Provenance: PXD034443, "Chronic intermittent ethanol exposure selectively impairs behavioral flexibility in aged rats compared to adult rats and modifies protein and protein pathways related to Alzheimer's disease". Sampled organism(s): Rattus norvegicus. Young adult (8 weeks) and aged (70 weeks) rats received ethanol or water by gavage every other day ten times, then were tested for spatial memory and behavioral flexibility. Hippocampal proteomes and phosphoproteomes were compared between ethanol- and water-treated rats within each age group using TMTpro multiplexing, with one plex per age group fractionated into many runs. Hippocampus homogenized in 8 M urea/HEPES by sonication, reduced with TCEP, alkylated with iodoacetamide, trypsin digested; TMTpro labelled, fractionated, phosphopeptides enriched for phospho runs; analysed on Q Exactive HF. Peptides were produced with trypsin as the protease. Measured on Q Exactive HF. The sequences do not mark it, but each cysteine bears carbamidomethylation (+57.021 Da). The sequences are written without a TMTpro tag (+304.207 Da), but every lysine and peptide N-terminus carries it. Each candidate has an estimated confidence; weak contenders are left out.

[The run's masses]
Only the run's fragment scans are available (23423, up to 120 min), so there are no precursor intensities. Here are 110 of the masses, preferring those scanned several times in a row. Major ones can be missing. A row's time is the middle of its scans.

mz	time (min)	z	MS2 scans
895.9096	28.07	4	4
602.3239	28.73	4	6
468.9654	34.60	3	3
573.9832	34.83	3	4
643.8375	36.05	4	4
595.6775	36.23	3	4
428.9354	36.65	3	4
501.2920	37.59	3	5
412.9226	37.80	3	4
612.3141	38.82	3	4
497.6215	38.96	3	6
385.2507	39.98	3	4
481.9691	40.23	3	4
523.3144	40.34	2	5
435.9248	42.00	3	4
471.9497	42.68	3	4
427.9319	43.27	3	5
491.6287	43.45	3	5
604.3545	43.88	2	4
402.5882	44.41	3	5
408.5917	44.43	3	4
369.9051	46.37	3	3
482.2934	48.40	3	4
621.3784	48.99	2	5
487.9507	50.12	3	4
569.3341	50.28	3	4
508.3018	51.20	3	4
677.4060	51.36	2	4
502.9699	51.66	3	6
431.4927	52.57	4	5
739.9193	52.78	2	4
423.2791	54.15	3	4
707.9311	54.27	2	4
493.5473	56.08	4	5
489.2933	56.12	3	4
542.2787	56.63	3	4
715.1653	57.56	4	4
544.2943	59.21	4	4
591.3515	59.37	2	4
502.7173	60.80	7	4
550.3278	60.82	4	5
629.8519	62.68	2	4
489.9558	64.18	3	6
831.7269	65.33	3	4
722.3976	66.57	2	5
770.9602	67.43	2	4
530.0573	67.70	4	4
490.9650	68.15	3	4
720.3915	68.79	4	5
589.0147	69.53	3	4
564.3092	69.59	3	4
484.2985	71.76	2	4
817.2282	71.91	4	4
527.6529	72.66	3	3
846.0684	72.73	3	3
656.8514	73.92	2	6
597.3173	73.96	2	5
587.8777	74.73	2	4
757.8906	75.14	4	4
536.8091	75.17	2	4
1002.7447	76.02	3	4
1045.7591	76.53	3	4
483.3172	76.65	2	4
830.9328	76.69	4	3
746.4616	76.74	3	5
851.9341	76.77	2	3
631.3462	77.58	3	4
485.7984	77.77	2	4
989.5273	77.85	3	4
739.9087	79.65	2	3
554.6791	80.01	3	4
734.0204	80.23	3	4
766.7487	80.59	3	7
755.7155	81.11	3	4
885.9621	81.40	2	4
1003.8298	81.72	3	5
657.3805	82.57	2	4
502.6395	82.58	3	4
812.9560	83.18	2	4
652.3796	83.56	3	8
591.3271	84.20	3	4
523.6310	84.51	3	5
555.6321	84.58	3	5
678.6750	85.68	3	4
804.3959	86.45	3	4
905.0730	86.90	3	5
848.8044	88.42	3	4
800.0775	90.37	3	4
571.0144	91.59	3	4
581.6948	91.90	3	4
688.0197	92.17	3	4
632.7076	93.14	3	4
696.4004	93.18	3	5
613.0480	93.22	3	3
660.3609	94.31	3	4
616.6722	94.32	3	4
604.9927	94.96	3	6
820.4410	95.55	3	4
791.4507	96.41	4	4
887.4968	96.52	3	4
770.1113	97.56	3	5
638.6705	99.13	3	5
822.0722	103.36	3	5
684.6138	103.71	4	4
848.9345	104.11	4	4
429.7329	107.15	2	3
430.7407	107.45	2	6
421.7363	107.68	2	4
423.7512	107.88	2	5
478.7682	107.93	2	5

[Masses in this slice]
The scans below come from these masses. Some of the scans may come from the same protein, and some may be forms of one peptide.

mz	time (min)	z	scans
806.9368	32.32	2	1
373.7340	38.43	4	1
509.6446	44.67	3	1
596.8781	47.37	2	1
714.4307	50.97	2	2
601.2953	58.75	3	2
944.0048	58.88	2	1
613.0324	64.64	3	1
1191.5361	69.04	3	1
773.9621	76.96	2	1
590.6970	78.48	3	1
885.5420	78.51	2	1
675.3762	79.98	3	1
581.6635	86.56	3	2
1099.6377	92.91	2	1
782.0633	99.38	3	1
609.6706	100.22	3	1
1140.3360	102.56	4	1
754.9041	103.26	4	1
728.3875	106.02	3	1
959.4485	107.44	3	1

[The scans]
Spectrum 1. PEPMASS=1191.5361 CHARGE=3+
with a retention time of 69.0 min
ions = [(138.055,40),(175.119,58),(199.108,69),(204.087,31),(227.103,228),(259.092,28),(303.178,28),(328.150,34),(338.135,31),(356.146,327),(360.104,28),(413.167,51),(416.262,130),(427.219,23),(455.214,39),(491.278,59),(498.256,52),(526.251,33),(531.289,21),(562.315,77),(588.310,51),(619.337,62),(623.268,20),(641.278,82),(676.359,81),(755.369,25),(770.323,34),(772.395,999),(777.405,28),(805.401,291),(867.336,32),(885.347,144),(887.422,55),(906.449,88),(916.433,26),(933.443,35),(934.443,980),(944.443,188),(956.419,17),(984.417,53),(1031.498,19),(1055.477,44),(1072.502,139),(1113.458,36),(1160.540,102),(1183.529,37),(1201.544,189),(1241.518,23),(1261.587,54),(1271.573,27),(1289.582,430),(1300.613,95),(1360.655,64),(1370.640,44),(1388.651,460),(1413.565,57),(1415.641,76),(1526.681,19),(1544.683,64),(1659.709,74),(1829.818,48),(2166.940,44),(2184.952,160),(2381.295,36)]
Rank 1: GEAGGEEPEEVPEEGLDEDVEQGDPSGDLQR, confident
Protein: Immunoglobulin superfamily containing leucine-rich repeat protein 2 (Islr2, M0R4G0)
Peak annotations: 175.119 y1; 303.178 y2; 416.262 y3; 531.289 y4; 588.310 y5; 772.395 y7; 887.422 y8; 944.443 y9; 1072.502 y10; 1201.544 y11; 1300.613 y12; 1415.641 y13; 1544.683 y14; 1659.709 y15; 1829.818 y17; 2184.952 y20; 491.278 b2; 562.315 b3; 619.337 b4; 676.359 b5; 805.401 b6; 934.443 b7; 1031.498 b8; 1160.540 b9; 1289.582 b10; 1388.651 b11; 755.369 y7-NH3; 1055.477 y10-NH3; 1183.529 y11-H2O; 1526.681 y14-H2O; 2166.940 y20-H2O; 916.433 b7-H2O; 1370.640 b11-H2O; 777.405 a6; 906.449 a7; 1261.587 a10; 1360.655 a11; 199.108 int(EP-CO); 227.103 int(EP); 259.092 int(EE); 338.135 int(EEP-H2O); 356.146 int(EEP); 360.104 int(DED); 413.167 int(GEEP); 455.214 int(PEEV); 526.251 int(PEEGL); 641.278 int(PEEGLD)

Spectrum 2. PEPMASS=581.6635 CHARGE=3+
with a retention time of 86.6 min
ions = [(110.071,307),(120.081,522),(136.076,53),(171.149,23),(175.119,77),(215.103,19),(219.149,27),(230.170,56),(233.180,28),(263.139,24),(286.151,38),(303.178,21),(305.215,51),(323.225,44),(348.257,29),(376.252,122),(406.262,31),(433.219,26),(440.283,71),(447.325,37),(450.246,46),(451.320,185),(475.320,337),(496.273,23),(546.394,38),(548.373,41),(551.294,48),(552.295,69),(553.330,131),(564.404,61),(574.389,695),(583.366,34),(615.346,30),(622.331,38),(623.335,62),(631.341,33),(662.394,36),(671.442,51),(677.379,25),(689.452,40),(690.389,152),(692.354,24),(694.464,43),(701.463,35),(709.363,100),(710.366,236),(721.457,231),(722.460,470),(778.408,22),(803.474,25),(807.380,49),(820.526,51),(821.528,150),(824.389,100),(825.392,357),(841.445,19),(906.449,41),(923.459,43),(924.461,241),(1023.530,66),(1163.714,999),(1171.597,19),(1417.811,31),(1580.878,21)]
Rank 1: AVVFVVDSATFQR, confident
Protein: Signal recognition particle receptor subunit beta (Q7TP24)
Peak annotations: 175.119 y1; 303.178 y2; 450.246 y3; 551.294 y4; 622.331 y5; 709.363 y6; 824.389 y7; 923.459 y8; 376.252 b1; 475.320 b2; 574.389 b3; 721.457 b4; 820.526 b5; 286.151 y2-NH3; 433.219 y3-NH3; 348.257 a1; 447.325 a2; 546.394 a3; 120.081 F immonium; 305.215 intact tag

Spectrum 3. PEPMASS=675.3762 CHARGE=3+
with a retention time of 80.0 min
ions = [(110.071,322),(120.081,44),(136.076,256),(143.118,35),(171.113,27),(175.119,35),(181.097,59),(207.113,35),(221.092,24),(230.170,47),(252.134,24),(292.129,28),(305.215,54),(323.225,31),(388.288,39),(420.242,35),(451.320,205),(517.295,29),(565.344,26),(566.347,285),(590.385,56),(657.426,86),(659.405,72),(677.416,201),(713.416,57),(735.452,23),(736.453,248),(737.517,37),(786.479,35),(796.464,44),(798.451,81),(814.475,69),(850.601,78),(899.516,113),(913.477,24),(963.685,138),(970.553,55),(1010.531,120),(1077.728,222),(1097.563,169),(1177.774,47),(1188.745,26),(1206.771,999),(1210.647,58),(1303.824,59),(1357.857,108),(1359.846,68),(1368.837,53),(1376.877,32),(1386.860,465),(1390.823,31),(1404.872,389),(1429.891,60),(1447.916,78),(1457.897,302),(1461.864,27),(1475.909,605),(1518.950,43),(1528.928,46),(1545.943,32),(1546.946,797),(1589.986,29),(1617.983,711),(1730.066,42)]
Rank 1: ATISHISPDSLYLFR, confident
Protein: Receptor-type tyrosine-protein phosphatase gamma (Ptprg, F1LP13)
Peak annotations: 175.119 y1; 798.451 y6; 913.477 y7; 1010.531 y8; 1097.563 y9; 1210.647 y10; 590.385 b3; 677.416 b4; 814.475 b5; 659.405 b4-H2O; 796.464 b5-H2O; 786.479 a5; 110.071 H immonium; 120.081 F immonium; 136.076 Y immonium; 305.215 intact tag

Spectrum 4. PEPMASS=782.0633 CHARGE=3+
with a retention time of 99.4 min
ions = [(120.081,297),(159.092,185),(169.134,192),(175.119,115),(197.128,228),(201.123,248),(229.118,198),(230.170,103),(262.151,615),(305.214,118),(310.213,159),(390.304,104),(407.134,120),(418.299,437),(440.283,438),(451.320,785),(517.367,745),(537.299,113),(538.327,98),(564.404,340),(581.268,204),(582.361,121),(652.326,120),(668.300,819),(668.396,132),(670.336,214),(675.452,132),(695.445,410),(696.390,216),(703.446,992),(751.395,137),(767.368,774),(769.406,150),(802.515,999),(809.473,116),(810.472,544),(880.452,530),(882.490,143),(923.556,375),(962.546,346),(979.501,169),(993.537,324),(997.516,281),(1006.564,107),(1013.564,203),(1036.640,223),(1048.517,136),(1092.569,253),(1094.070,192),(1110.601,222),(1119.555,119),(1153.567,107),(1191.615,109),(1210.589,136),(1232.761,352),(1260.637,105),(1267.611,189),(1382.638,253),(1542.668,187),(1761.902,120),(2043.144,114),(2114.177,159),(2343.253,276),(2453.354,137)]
Rank 1: IVWVCN[Deamidated]GGCLLVSGFDSR, confident
Protein: Coronin-7 (Coro7, O35828)
Peak annotations: 175.119 y1; 262.151 y2; 581.268 y5; 668.300 y6; 767.368 y7; 880.452 y8; 993.537 y9; 1153.567 y10; 1210.589 y11; 1267.611 y12; 1382.638 y13; 1542.668 y14; 418.299 b1; 517.367 b2; 703.446 b3; 802.515 b4; 962.546 b5; 1191.615 b8; 390.304 a1; 675.452 a3; 120.081 F immonium; 159.092 W immonium; 305.214 intact tag

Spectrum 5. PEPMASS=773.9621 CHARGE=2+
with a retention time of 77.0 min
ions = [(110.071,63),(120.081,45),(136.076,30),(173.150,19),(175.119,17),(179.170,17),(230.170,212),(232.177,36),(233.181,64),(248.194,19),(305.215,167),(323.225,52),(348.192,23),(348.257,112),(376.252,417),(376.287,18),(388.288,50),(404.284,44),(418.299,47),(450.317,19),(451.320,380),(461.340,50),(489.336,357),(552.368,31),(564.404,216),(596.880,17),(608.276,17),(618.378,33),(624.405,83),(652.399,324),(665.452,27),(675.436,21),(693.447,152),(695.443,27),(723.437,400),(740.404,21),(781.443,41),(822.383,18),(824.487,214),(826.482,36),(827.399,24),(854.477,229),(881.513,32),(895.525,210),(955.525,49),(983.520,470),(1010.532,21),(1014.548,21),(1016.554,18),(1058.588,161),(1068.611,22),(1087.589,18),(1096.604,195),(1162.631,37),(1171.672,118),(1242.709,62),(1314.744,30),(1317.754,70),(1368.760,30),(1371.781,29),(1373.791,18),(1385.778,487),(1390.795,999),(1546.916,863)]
Rank 1: ALYAMEIK, confident
Protein: Palmdelphin (Palmd, Q4KM62)
Peak annotations: 451.320 y1; 564.404 y2; 693.447 y3; 824.487 y4; 895.525 y5; 1058.588 y6; 1171.672 y7; 376.252 b1; 489.336 b2; 652.399 b3; 723.437 b4; 854.477 b5; 983.520 b6; 1096.604 b7; 675.436 y3-H2O; 348.257 a1; 461.340 a2; 624.405 a3; 695.443 a4; 826.482 a5; 955.525 a6; 1068.611 a7; 1546.916 p; 348.192 int(LYA); 136.076 Y immonium; 305.215 intact tag

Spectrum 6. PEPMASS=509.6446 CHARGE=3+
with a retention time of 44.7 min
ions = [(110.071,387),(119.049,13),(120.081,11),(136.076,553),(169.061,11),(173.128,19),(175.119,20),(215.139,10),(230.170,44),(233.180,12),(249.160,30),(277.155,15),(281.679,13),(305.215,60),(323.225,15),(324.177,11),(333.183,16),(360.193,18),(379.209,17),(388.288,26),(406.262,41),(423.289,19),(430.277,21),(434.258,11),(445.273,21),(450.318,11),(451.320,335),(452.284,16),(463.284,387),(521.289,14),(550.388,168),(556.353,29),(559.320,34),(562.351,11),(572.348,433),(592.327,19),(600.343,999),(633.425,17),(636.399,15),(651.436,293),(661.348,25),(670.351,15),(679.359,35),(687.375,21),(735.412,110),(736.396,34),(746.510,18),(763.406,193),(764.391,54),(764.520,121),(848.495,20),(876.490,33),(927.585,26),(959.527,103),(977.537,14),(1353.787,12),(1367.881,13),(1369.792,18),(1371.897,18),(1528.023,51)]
Rank 1: TGHYLTVK, confident
Protein: RNA helicase (Dhx15, D3ZD97)
Peak annotations: 451.320 y1; 550.388 y2; 651.436 y3; 764.520 y4; 927.585 y5; 406.262 b1; 463.284 b2; 600.343 b3; 763.406 b4; 876.490 b5; 977.537 b6; 633.425 y3-H2O; 746.510 y4-H2O; 445.273 b2-H2O; 959.527 b6-H2O; 572.348 a3; 735.412 a4; 848.495 a5; 215.139 int(LT); 249.160 int(YL-CO); 277.155 int(YL); 110.071 H immonium; 136.076 Y immonium; 305.215 intact tag

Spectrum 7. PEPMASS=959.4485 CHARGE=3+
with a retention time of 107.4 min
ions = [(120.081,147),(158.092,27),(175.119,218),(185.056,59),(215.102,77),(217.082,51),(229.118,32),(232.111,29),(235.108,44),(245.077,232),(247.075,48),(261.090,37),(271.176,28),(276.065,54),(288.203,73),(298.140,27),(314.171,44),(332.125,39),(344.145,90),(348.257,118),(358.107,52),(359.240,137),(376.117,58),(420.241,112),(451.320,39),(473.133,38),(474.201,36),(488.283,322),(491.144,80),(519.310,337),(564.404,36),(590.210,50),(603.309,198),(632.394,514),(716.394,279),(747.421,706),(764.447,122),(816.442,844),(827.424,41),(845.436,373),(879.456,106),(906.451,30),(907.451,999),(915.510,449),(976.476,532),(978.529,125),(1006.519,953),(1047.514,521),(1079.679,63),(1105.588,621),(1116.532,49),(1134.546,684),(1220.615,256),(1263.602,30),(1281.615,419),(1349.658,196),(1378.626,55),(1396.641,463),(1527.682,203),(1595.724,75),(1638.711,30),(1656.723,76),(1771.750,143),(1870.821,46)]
Rank 1: DVLDCVVDEMDFSAMELDEALR, confident
Protein: IQ motif and SEC7 domain-containing protein 1 (Iqsec1, A0A0G2JUG7)
Peak annotations: 175.119 y1; 288.203 y2; 359.240 y3; 488.283 y4; 603.309 y5; 716.394 y6; 845.436 y7; 976.476 y8; 1047.514 y9; 1134.546 y10; 1281.615 y11; 1396.641 y12; 1527.682 y13; 1656.723 y14; 1771.750 y15; 1870.821 y16; 420.241 b1; 519.310 b2; 632.394 b3; 747.421 b4; 907.451 b5; 1006.519 b6; 1105.588 b7; 1220.615 b8; 1349.658 b9; 1595.724 b11; 158.092 y1-NH3; 271.176 y2-NH3; 827.424 y7-H2O; 1116.532 y10-H2O; 1263.602 y11-H2O; 1378.626 y12-H2O; 1638.711 y14-H2O; 879.456 a5; 978.529 a6; 215.102 int(VD); 217.082 int(DE-CO); 229.118 int(LD); 235.108 int(FS); 245.077 int(DE); 247.075 int(MD); 261.090 int(EM); 276.065 int(DC); 314.171 int(VVD); 332.125 int(AME); 344.145 int(VDE); 358.107 int(DEM-H2O); 376.117 int(DEM); 474.201 int(DCVV); 491.144 int(DEMD); 120.081 F immonium

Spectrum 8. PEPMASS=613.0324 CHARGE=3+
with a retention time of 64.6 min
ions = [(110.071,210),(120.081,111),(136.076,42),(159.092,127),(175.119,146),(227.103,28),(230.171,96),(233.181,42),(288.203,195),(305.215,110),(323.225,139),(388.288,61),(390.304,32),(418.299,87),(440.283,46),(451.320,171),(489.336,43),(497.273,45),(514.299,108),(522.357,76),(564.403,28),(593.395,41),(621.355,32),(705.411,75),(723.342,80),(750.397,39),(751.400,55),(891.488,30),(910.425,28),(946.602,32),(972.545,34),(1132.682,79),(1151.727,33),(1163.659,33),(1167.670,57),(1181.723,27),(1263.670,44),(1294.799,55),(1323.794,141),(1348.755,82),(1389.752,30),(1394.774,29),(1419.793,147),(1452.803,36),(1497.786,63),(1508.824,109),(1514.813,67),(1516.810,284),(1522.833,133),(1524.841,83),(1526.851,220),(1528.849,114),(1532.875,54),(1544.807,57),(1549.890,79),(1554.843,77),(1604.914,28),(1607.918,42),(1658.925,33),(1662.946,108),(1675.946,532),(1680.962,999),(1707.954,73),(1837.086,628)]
Rank 1: LASEWKPEIR, confident
Protein: Neural cell adhesion molecule 1 (Ncam1, P13596)
Peak annotations: 175.119 y1; 288.203 y2; 514.299 y4; 946.602 y5; 1132.682 y6; 1348.755 y8; 1419.793 y9; 418.299 b1; 489.336 b2; 705.411 b4; 891.488 b5; 1323.794 b6; 1549.890 b8; 497.273 y4-NH3; 1532.875 b8-NH3; 390.304 a1; 1837.086 p; 159.092 W immonium; 305.215 intact tag

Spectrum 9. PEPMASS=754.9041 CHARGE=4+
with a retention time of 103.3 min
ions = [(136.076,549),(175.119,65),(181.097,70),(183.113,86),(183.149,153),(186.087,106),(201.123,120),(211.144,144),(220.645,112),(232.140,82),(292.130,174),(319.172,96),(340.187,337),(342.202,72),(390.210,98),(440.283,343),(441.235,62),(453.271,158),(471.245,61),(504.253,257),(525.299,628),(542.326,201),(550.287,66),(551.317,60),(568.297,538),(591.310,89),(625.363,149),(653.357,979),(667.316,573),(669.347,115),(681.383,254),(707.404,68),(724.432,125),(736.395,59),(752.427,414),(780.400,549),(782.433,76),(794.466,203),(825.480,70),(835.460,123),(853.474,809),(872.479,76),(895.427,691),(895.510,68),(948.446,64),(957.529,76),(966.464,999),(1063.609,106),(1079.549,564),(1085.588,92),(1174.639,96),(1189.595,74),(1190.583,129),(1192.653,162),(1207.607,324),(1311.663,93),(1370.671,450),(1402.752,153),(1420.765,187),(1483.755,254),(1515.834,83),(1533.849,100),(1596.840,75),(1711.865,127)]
Rank 1: YGQVTPLEIDILYQLADLYNASGR, confident
Protein: Solute carrier family 25 member 12 (Slc25a12, A0A8W1B2M1)
Peak annotations: 175.119 y1; 232.140 y2; 319.172 y3; 390.210 y4; 504.253 y5; 667.316 y6; 780.400 y7; 895.427 y8; 966.464 y9; 1079.549 y10; 1207.607 y11; 1370.671 y12; 1483.755 y13; 1596.840 y14; 1711.865 y15; 525.299 b2; 653.357 b3; 752.427 b4; 853.474 b5; 1063.609 b7; 1192.653 b8; 1420.765 b10; 1533.849 b11; 948.446 y9-H2O; 1189.595 y11-H2O; 1190.583 y11-NH3; 835.460 b5-H2O; 1174.639 b8-H2O; 1402.752 b10-H2O; 1515.834 b11-H2O; 440.283 a1; 625.363 a3; 724.432 a4; 825.480 a5; 183.113 int(VT-H2O); 183.149 int(PL-CO); 186.087 int(GQ); 201.123 int(VT); 211.144 int(PL); 292.130 int(YQ); 340.187 int(PLE); 342.202 int(IDI); 441.235 int(TPLE); 453.271 int(PLEI); 471.245 int(LEID); 568.297 int(PLEID); 681.383 int(PLEIDI); 136.076 Y immonium

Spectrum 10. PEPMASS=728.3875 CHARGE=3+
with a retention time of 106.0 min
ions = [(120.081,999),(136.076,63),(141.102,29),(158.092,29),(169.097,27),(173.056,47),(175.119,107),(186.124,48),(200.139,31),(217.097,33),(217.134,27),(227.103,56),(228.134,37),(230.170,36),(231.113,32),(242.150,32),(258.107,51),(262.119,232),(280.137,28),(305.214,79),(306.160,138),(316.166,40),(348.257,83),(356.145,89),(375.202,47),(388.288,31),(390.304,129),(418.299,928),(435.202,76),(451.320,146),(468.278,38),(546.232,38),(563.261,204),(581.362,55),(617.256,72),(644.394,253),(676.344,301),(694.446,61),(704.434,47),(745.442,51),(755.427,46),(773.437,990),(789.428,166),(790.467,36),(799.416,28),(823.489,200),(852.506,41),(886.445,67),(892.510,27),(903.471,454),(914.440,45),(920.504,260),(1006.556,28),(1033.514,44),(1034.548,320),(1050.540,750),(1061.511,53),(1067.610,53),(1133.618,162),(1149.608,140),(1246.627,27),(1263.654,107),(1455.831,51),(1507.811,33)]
Rank 1: IPEEFNVFNLIQEMR, confident
Protein: Tyrosine-protein phosphatase non-receptor type 12 (Ptpn12, A6K5C4)
Peak annotations: 175.119 y1; 306.160 y2; 435.202 y3; 563.261 y4; 676.344 y5; 789.428 y6; 903.471 y7; 1050.540 y8; 1149.608 y9; 1263.654 y10; 418.299 b1; 644.394 b3; 773.437 b4; 920.504 b5; 1034.548 b6; 1133.618 b7; 1507.811 b10; 158.092 y1-NH3; 546.232 y4-NH3; 886.445 y7-NH3; 1033.514 y8-NH3; 1246.627 y10-NH3; 755.427 b4-H2O; 390.304 a1; 745.442 a4; 892.510 a5; 1006.556 a6; 200.139 int(NL-CO); 227.103 int(PE); 228.134 int(NL); 242.150 int(IQ); 258.107 int(QE); 262.119 int(FN); 356.145 int(PEE); 375.202 int(FNL); 617.256 int(PEEFN); 120.081 F immonium; 305.214 intact tag

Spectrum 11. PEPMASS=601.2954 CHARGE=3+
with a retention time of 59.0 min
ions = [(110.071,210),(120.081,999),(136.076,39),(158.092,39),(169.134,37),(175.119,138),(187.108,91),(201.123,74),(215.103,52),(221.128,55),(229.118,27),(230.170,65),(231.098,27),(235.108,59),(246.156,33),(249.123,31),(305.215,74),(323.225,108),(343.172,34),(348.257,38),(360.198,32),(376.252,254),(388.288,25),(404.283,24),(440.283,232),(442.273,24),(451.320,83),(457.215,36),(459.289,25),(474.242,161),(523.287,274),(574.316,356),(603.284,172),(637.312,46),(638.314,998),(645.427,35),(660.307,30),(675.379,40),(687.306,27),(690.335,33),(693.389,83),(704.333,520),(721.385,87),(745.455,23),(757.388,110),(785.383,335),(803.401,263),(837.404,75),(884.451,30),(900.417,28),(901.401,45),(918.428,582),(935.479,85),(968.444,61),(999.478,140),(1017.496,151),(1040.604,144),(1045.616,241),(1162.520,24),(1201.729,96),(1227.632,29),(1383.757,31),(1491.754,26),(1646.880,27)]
Rank 1: AM[Oxidation]DFVDVTENNAR, confident
Protein: Glutamine amidotransferase-like class 1 domain-containing protein 1 (Gatd1, M0R4Z8)
Peak annotations: 175.119 y1; 246.156 y2; 360.198 y3; 474.242 y4; 603.284 y5; 704.333 y6; 803.401 y7; 918.428 y8; 1017.496 y9; 376.252 b1; 523.287 b2; 638.314 b3; 785.383 b4; 884.451 b5; 999.478 b6; 158.092 y1-NH3; 343.172 y3-NH3; 457.215 y4-NH3; 687.306 y6-NH3; 900.417 y8-H2O; 901.401 y8-NH3; 459.289 b2-CH4SO; 574.316 b3-CH4SO; 721.385 b4-CH4SO; 935.479 b6-CH4SO; 348.257 a1; 757.388 a4; 187.108 int(VD-CO); 201.123 int(VT); 215.103 int(VD); 231.098 int(TE); 120.081 F immonium; 305.215 intact tag

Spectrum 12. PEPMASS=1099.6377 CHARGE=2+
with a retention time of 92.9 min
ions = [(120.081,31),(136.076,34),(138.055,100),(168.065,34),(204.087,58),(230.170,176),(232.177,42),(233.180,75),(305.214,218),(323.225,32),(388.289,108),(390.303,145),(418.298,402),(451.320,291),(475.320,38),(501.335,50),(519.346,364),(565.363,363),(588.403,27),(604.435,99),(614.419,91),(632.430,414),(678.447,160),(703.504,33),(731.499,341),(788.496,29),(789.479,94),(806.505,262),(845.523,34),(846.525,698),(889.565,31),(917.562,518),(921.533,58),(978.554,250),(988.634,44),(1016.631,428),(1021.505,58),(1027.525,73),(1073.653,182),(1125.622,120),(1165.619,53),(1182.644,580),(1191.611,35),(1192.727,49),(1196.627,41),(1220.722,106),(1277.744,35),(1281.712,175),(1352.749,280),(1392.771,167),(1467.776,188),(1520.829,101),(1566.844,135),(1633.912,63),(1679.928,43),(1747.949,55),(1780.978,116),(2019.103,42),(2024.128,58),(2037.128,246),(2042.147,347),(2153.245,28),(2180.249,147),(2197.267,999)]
Rank 1: LTIVDAVGFGDQINK, confident
Protein: Septin-8 (Septin8, B0BNF1)
Peak annotations: 451.320 y1; 565.363 y2; 678.447 y3; 806.505 y4; 921.533 y5; 978.554 y6; 1125.622 y7; 1182.644 y8; 1281.712 y9; 1352.749 y10; 1467.776 y11; 1566.844 y12; 1679.928 y13; 1780.978 y14; 418.298 b1; 519.346 b2; 632.430 b3; 731.499 b4; 846.525 b5; 917.562 b6; 1016.631 b7; 1073.653 b8; 1220.722 b9; 1277.744 b10; 1392.771 b11; 1520.829 b12; 1633.912 b13; 1747.949 b14; 788.496 y4-H2O; 789.479 y4-NH3; 1165.619 y8-NH3; 501.335 b2-H2O; 614.419 b3-H2O; 390.303 a1; 604.435 a3; 703.504 a4; 889.565 a6; 988.634 a7; 1192.727 a9; 120.081 F immonium; 305.214 intact tag

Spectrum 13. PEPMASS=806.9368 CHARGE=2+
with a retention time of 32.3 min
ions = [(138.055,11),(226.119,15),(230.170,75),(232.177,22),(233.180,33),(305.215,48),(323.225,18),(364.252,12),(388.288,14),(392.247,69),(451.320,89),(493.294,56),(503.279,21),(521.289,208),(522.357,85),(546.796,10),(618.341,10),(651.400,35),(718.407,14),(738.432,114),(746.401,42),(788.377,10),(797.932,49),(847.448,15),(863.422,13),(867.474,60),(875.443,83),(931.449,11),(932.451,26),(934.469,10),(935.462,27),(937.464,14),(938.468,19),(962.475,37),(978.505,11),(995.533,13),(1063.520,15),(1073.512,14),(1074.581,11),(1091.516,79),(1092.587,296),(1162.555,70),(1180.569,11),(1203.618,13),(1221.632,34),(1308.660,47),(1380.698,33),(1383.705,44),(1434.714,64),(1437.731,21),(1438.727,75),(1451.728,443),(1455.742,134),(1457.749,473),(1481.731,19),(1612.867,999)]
Rank 1: SEPQESEAK, confident
Protein: Neural cell adhesion molecule 1 (Ncam1, P13596)
Peak annotations: 451.320 y1; 522.357 y2; 651.400 y3; 738.432 y4; 867.474 y5; 995.533 y6; 1092.587 y7; 546.796 y7++; 1221.632 y8; 392.247 b1; 521.289 b2; 618.341 b3; 746.401 b4; 875.443 b5; 962.475 b6; 1091.516 b7; 1162.555 b8; 978.505 y6-NH3; 1074.581 y7-H2O; 1203.618 y8-H2O; 503.279 b2-H2O; 1073.512 b7-H2O; 364.252 a1; 493.294 a2; 718.407 a4; 847.448 a5; 1063.520 a7; 797.932 p-H2O++; 1612.867 p; 305.215 intact tag

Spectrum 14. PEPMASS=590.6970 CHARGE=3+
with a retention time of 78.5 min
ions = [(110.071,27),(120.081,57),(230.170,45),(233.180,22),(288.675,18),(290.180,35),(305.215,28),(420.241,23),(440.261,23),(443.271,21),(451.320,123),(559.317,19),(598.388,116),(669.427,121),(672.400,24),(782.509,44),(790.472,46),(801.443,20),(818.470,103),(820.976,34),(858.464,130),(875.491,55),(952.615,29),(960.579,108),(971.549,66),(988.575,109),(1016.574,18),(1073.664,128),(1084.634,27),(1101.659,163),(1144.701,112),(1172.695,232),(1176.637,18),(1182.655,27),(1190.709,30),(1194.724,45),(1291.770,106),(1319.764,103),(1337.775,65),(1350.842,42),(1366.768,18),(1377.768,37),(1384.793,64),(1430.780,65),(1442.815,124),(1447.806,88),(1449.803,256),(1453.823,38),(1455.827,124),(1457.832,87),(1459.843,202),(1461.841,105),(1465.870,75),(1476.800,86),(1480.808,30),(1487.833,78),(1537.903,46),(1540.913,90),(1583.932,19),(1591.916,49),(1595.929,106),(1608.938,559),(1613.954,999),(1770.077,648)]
Rank 1: DRLEGLLAFK, confident
Protein: Methylglutaconyl-CoA hydratase, mitochondrial (Auh, F1LU71)
Peak annotations: 451.320 y1; 598.388 y2; 669.427 y3; 782.509 y4; 952.615 y6; 1350.842 y9; 420.241 b1; 288.675 b2++; 818.470 b4; 875.491 b5; 988.575 b6; 1101.659 b7; 1172.695 b8; 1319.764 b9; 559.317 b2-NH3; 672.400 b3-NH3; 801.443 b4-NH3; 858.464 b5-NH3; 971.549 b6-NH3; 1084.634 b7-NH3; 790.472 a4; 960.579 a6; 1073.664 a7; 1144.701 a8; 1291.770 a9; 1770.077 p; 120.081 F immonium; 305.215 intact tag

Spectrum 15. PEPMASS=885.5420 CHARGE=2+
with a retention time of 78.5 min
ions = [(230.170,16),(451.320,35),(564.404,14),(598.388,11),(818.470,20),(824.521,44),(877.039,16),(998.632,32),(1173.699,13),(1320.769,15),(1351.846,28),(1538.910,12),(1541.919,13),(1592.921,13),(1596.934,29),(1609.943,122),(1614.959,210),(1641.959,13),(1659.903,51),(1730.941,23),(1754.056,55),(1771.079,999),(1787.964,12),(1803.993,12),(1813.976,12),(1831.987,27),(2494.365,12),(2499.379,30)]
Same neutral mass as scan 14, in a different charge state and at about the same time. Recurring here: that scan's b4, y1 and y2.
Rank 1: DRLEGLLAFK, fairly confident
Protein: Methylglutaconyl-CoA hydratase, mitochondrial (Auh, F1LU71)
Peak annotations: 451.320 y1; 598.388 y2; 818.470 b4; 877.039 p-NH3++

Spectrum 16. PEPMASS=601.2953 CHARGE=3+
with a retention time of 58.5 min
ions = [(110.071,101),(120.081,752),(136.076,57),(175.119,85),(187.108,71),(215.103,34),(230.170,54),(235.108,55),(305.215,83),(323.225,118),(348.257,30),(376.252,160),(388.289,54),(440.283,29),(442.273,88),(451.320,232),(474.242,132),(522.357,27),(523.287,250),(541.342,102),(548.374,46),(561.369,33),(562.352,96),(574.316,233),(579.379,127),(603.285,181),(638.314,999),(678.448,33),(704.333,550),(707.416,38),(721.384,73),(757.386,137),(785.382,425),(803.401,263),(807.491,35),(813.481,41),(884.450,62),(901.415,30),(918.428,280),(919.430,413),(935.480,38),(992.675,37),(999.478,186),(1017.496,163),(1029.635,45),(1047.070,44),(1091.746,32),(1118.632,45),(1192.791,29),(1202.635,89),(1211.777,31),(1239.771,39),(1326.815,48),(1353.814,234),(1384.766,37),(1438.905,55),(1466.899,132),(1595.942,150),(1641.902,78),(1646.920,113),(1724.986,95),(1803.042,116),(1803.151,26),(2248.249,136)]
The same precursor as scan 11. Shared peaks include scan 11's b6, y1, y4, y5, y6, y7, y8 and y9.
Rank 1: AM[Oxidation]DFVDVTENNAR, confident
Protein: Glutamine amidotransferase-like class 1 domain-containing protein 1 (Gatd1, M0R4Z8)
Peak annotations: 175.119 y1; 474.242 y4; 603.285 y5; 704.333 y6; 803.401 y7; 918.428 y8; 1017.496 y9; 376.252 b1; 523.287 b2; 638.314 b3; 785.382 b4; 884.450 b5; 999.478 b6; 574.316 b3-CH4SO; 721.384 b4-CH4SO; 935.480 b6-CH4SO; 348.257 a1; 757.386 a4; 187.108 int(VD-CO); 215.103 int(VD); 120.081 F immonium; 305.215 intact tag

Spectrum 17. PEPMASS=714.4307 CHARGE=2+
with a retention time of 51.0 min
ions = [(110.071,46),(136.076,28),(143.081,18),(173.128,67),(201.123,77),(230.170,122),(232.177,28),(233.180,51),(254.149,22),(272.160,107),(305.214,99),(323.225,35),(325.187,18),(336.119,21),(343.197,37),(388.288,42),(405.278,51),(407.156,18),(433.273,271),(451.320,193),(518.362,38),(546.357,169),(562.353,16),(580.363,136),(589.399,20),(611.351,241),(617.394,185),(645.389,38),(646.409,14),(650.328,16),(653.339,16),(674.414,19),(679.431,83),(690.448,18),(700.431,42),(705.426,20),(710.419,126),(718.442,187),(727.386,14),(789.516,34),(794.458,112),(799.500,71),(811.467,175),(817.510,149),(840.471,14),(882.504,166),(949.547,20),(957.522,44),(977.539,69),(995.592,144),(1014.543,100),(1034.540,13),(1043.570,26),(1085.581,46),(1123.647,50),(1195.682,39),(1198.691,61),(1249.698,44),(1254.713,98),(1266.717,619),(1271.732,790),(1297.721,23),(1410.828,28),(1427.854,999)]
Rank 1: QLATVCK, confident
Protein: Coronin-7 (Coro7, O35828)
Peak annotations: 451.320 y1; 611.351 y2; 710.419 y3; 811.467 y4; 882.504 y5; 995.592 y6; 433.273 b1; 546.357 b2; 617.394 b3; 718.442 b4; 817.510 b5; 977.539 b6; 700.431 b4-H2O; 799.500 b5-H2O; 405.278 a1; 518.362 a2; 589.399 a3; 690.448 a4; 789.516 a5; 949.547 a6; 705.426 p-H2O++; 1427.854 p; 254.149 int(ATV-H2O); 272.160 int(ATV); 305.214 intact tag

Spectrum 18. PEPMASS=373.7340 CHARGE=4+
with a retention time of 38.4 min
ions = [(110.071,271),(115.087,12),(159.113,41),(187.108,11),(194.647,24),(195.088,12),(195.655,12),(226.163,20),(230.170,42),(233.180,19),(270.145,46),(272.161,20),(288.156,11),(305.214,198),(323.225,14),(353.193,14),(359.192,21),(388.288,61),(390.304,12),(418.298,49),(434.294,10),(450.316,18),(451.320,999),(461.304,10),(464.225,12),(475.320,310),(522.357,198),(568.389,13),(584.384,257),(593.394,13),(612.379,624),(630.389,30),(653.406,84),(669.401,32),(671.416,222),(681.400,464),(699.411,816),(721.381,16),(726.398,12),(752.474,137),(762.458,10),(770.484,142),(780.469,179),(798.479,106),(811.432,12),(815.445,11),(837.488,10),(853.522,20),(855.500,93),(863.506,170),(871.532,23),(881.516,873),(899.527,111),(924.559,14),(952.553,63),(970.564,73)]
Rank 1: LGHSVTAAK, confident
Protein: Sideroflexin-3 (Sfxn3, Q9JHY2)
Peak annotations: 451.320 y1; 226.163 y1++; 522.357 y2; 593.394 y3; 418.298 b1; 475.320 b2; 612.379 b3; 699.411 b4; 798.479 b5; 899.527 b6; 970.564 b7; 434.294 y1-NH3; 681.400 b4-H2O; 780.469 b5-H2O; 881.516 b6-H2O; 952.553 b7-H2O; 390.304 a1; 584.384 a3; 671.416 a4; 770.484 a5; 871.532 a6; 159.113 int(SV-CO); 187.108 int(SV); 195.088 int(GH); 270.145 int(SVT-H2O); 272.161 int(VTA); 288.156 int(SVT); 359.192 int(SVTA); 110.071 H immonium; 305.214 intact tag

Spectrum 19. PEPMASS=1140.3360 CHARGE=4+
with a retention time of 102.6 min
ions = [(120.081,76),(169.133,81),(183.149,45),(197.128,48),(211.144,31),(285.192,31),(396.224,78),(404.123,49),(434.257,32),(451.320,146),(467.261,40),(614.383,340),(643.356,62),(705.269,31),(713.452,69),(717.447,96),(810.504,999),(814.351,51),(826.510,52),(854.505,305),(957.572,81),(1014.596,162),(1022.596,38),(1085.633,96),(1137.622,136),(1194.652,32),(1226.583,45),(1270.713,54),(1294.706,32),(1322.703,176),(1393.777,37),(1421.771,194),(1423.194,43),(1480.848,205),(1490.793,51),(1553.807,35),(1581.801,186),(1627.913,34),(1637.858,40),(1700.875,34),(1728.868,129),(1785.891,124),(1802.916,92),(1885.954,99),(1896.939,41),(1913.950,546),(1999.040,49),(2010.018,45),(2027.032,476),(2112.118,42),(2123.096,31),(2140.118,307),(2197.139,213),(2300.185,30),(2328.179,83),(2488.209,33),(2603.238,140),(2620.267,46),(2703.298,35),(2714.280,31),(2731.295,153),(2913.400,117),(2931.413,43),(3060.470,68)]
Rank 1: ELGLHPADGQVCFGQLLGMCDQISFPLGQAGFPVYK, confident
Protein: Proline dehydrogenase (Prodh, F1MAR6)
Peak annotations: 451.320 y1; 614.383 y2; 713.452 y3; 810.504 y4; 957.572 y5; 1014.596 y6; 1085.633 y7; 1270.713 y9; 1480.848 y11; 1627.913 y12; 434.257 b1; 717.447 b4; 854.505 b5; 1022.596 b7; 1137.622 b8; 1194.652 b9; 1322.703 b10; 1421.771 b11; 1581.801 b12; 1728.868 b13; 1785.891 b14; 1913.950 b15; 2027.032 b16; 2140.118 b17; 2197.139 b18; 2328.179 b19; 2488.209 b20; 2603.238 b21; 2731.295 b22; 2931.413 b24; 1896.939 b15-NH3; 2010.018 b16-NH3; 2123.096 b17-NH3; 2714.280 b22-NH3; 2913.400 b24-H2O; 3060.470 b25-H2O; 826.510 a5; 1294.706 a10; 1393.777 a11; 1553.807 a12; 1700.875 a13; 1885.954 a15; 1999.040 a16; 2112.118 a17; 2300.185 a19; 2703.298 a22; 169.133 int(PV-CO); 183.149 int(PL-CO); 197.128 int(PV); 211.144 int(PL); 396.224 int(PLGQ); 404.123 int(CDQ); 467.261 int(PLGQA); 120.081 F immonium

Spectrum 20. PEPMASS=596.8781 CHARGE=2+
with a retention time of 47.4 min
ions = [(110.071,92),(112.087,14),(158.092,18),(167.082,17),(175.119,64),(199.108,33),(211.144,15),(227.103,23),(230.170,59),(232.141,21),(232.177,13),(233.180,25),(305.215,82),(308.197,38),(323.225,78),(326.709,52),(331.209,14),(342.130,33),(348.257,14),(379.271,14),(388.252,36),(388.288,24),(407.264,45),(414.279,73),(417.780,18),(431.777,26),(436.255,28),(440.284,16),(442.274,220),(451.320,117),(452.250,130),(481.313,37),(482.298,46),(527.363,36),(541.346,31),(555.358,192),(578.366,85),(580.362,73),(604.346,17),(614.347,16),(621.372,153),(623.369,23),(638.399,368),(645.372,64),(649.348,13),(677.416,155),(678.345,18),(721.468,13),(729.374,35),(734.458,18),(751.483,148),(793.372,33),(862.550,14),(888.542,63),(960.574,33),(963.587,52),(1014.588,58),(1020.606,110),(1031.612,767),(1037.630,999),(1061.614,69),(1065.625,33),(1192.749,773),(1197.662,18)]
Rank 1: HLPPLVGR, confident
Protein: Sideroflexin-3 (Sfxn3, Q9JHY2)
Peak annotations: 175.119 y1; 232.141 y2; 331.209 y3; 541.346 y5; 638.399 y6; 751.483 y7; 442.274 b1; 555.358 b2; 862.550 b5; 431.777 b5++; 481.313 b6++; 158.092 y1-NH3; 621.372 y6-NH3; 734.458 y7-NH3; 414.279 a1; 527.363 a2; 1192.749 p; 308.197 int(LPP); 407.264 int(PPLV); 110.071 H immonium; 112.087 R-NH3 immonium; 305.215 intact tag

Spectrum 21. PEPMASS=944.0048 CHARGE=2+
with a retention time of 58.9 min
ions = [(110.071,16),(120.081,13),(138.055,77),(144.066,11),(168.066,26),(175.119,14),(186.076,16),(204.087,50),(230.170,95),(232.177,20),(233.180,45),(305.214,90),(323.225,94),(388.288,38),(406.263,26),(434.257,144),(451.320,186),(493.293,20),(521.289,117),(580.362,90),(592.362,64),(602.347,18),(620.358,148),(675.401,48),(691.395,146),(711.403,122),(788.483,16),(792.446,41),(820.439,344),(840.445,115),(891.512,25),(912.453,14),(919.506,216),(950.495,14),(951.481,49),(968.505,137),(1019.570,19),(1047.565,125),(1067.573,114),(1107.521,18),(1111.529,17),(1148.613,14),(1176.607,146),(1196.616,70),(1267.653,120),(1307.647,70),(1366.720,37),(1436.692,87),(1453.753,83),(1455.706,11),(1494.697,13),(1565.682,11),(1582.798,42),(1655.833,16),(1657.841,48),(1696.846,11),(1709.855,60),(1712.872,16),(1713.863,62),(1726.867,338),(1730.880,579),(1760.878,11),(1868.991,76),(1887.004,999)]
Rank 1: ESVAEVQEMEK, confident
Protein: IQ motif and SEC7 domain-containing protein 1 (Iqsec1, A0A0G2JUG7)
Peak annotations: 451.320 y1; 580.362 y2; 711.403 y3; 840.445 y4; 968.505 y5; 1067.573 y6; 1196.616 y7; 1267.653 y8; 1366.720 y9; 1453.753 y10; 434.257 b1; 521.289 b2; 620.358 b3; 691.395 b4; 820.439 b5; 919.506 b6; 1047.565 b7; 1176.607 b8; 1307.647 b9; 1436.692 b10; 950.495 y5-H2O; 951.481 y5-NH3; 602.347 b3-H2O; 406.263 a1; 493.293 a2; 592.362 a3; 792.446 a5; 891.512 a6; 1019.570 a7; 1148.613 a8; 1887.004 p; 305.214 intact tag

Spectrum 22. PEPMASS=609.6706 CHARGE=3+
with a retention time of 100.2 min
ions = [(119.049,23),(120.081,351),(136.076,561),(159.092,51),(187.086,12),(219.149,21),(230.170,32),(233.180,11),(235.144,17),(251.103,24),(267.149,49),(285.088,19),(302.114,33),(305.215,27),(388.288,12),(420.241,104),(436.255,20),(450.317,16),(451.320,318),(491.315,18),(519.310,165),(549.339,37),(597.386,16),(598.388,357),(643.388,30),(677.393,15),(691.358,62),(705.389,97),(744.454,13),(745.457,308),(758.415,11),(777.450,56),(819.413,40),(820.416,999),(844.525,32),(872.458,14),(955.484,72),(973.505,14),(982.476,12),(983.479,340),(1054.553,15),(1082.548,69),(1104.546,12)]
Rank 1: DVWDYVFFK, confident
Protein: Leucine--tRNA ligase, cytoplasmic (Lars1, Q5PPJ6)
Peak annotations: 451.320 y1; 598.388 y2; 745.457 y3; 844.525 y4; 420.241 b1; 519.310 b2; 705.389 b3; 820.416 b4; 983.479 b5; 1082.548 b6; 491.315 a2; 677.393 a3; 955.484 a5; 1054.553 a6; 302.114 int(WD); 120.081 F immonium; 136.076 Y immonium; 159.092 W immonium; 305.215 intact tag

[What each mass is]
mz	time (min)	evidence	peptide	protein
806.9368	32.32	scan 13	SEPQESEAK	Ncam1
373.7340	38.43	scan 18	LGHSVTAAK	Sfxn3
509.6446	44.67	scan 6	TGHYLTVK	Dhx15
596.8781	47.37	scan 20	HLPPLVGR	Sfxn3
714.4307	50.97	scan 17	QLATVCK	Coro7
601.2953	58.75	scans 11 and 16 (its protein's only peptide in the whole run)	AM[Oxidation]DFVDVTENNAR	Gatd1 (rests on one peptide)
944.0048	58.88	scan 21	ESVAEVQEMEK	Iqsec1
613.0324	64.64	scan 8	LASEWKPEIR	Ncam1
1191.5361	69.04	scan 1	GEAGGEEPEEVPEEGLDEDVEQGDPSGDLQR	Islr2
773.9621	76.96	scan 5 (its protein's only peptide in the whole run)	ALYAMEIK	Palmd (rests on one peptide)
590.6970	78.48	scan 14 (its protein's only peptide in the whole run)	DRLEGLLAFK	Auh (rests on one peptide)
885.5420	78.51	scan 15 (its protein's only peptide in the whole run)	DRLEGLLAFK	Auh (rests on one peptide)
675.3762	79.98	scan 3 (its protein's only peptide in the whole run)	ATISHISPDSLYLFR	Ptprg (rests on one peptide)
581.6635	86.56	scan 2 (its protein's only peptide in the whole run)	AVVFVVDSATFQR	Signal recognition particle receptor subunit beta (Q7TP24) (rests on one peptide)
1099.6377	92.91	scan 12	LTIVDAVGFGDQINK	Septin8
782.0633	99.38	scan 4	IVWVCN[Deamidated]GGCLLVSGFDSR	Coro7
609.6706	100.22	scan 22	DVWDYVFFK	Lars1
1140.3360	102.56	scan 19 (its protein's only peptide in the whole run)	ELGLHPADGQVCFGQLLGMCDQISFPLGQAGFPVYK	Prodh (rests on one peptide)
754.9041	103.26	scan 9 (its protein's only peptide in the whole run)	YGQVTPLEIDILYQLADLYNASGR	Slc25a12 (rests on one peptide)
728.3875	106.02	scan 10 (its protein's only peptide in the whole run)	IPEEFNVFNLIQEMR	Ptpn12 (rests on one peptide)
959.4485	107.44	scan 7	DVLDCVVDEMDFSAMELDEALR	Iqsec1

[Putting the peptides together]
- Scans 4 and 17: 2 peptides of Coronin-7 (Coro7, O35828). These scans cover residues 648-654 and 684-701 of its 922 residues.
- Scans 7 and 21: 2 peptides of IQ motif and SEC7 domain-containing protein 1 (Iqsec1, A0A0G2JUG7). These scans cover residues 587-608 and 858-868 of its 962 residues.
- Scans 8 and 13: 2 peptides of Neural cell adhesion molecule 1 (Ncam1, P13596). These scans cover residues 652-661 and 827-835 of its 858 residues.
- Scans 18 and 20: 2 peptides of Sideroflexin-3 (Sfxn3, Q9JHY2). These scans cover residues 170-177 and 214-222 of its 321 residues.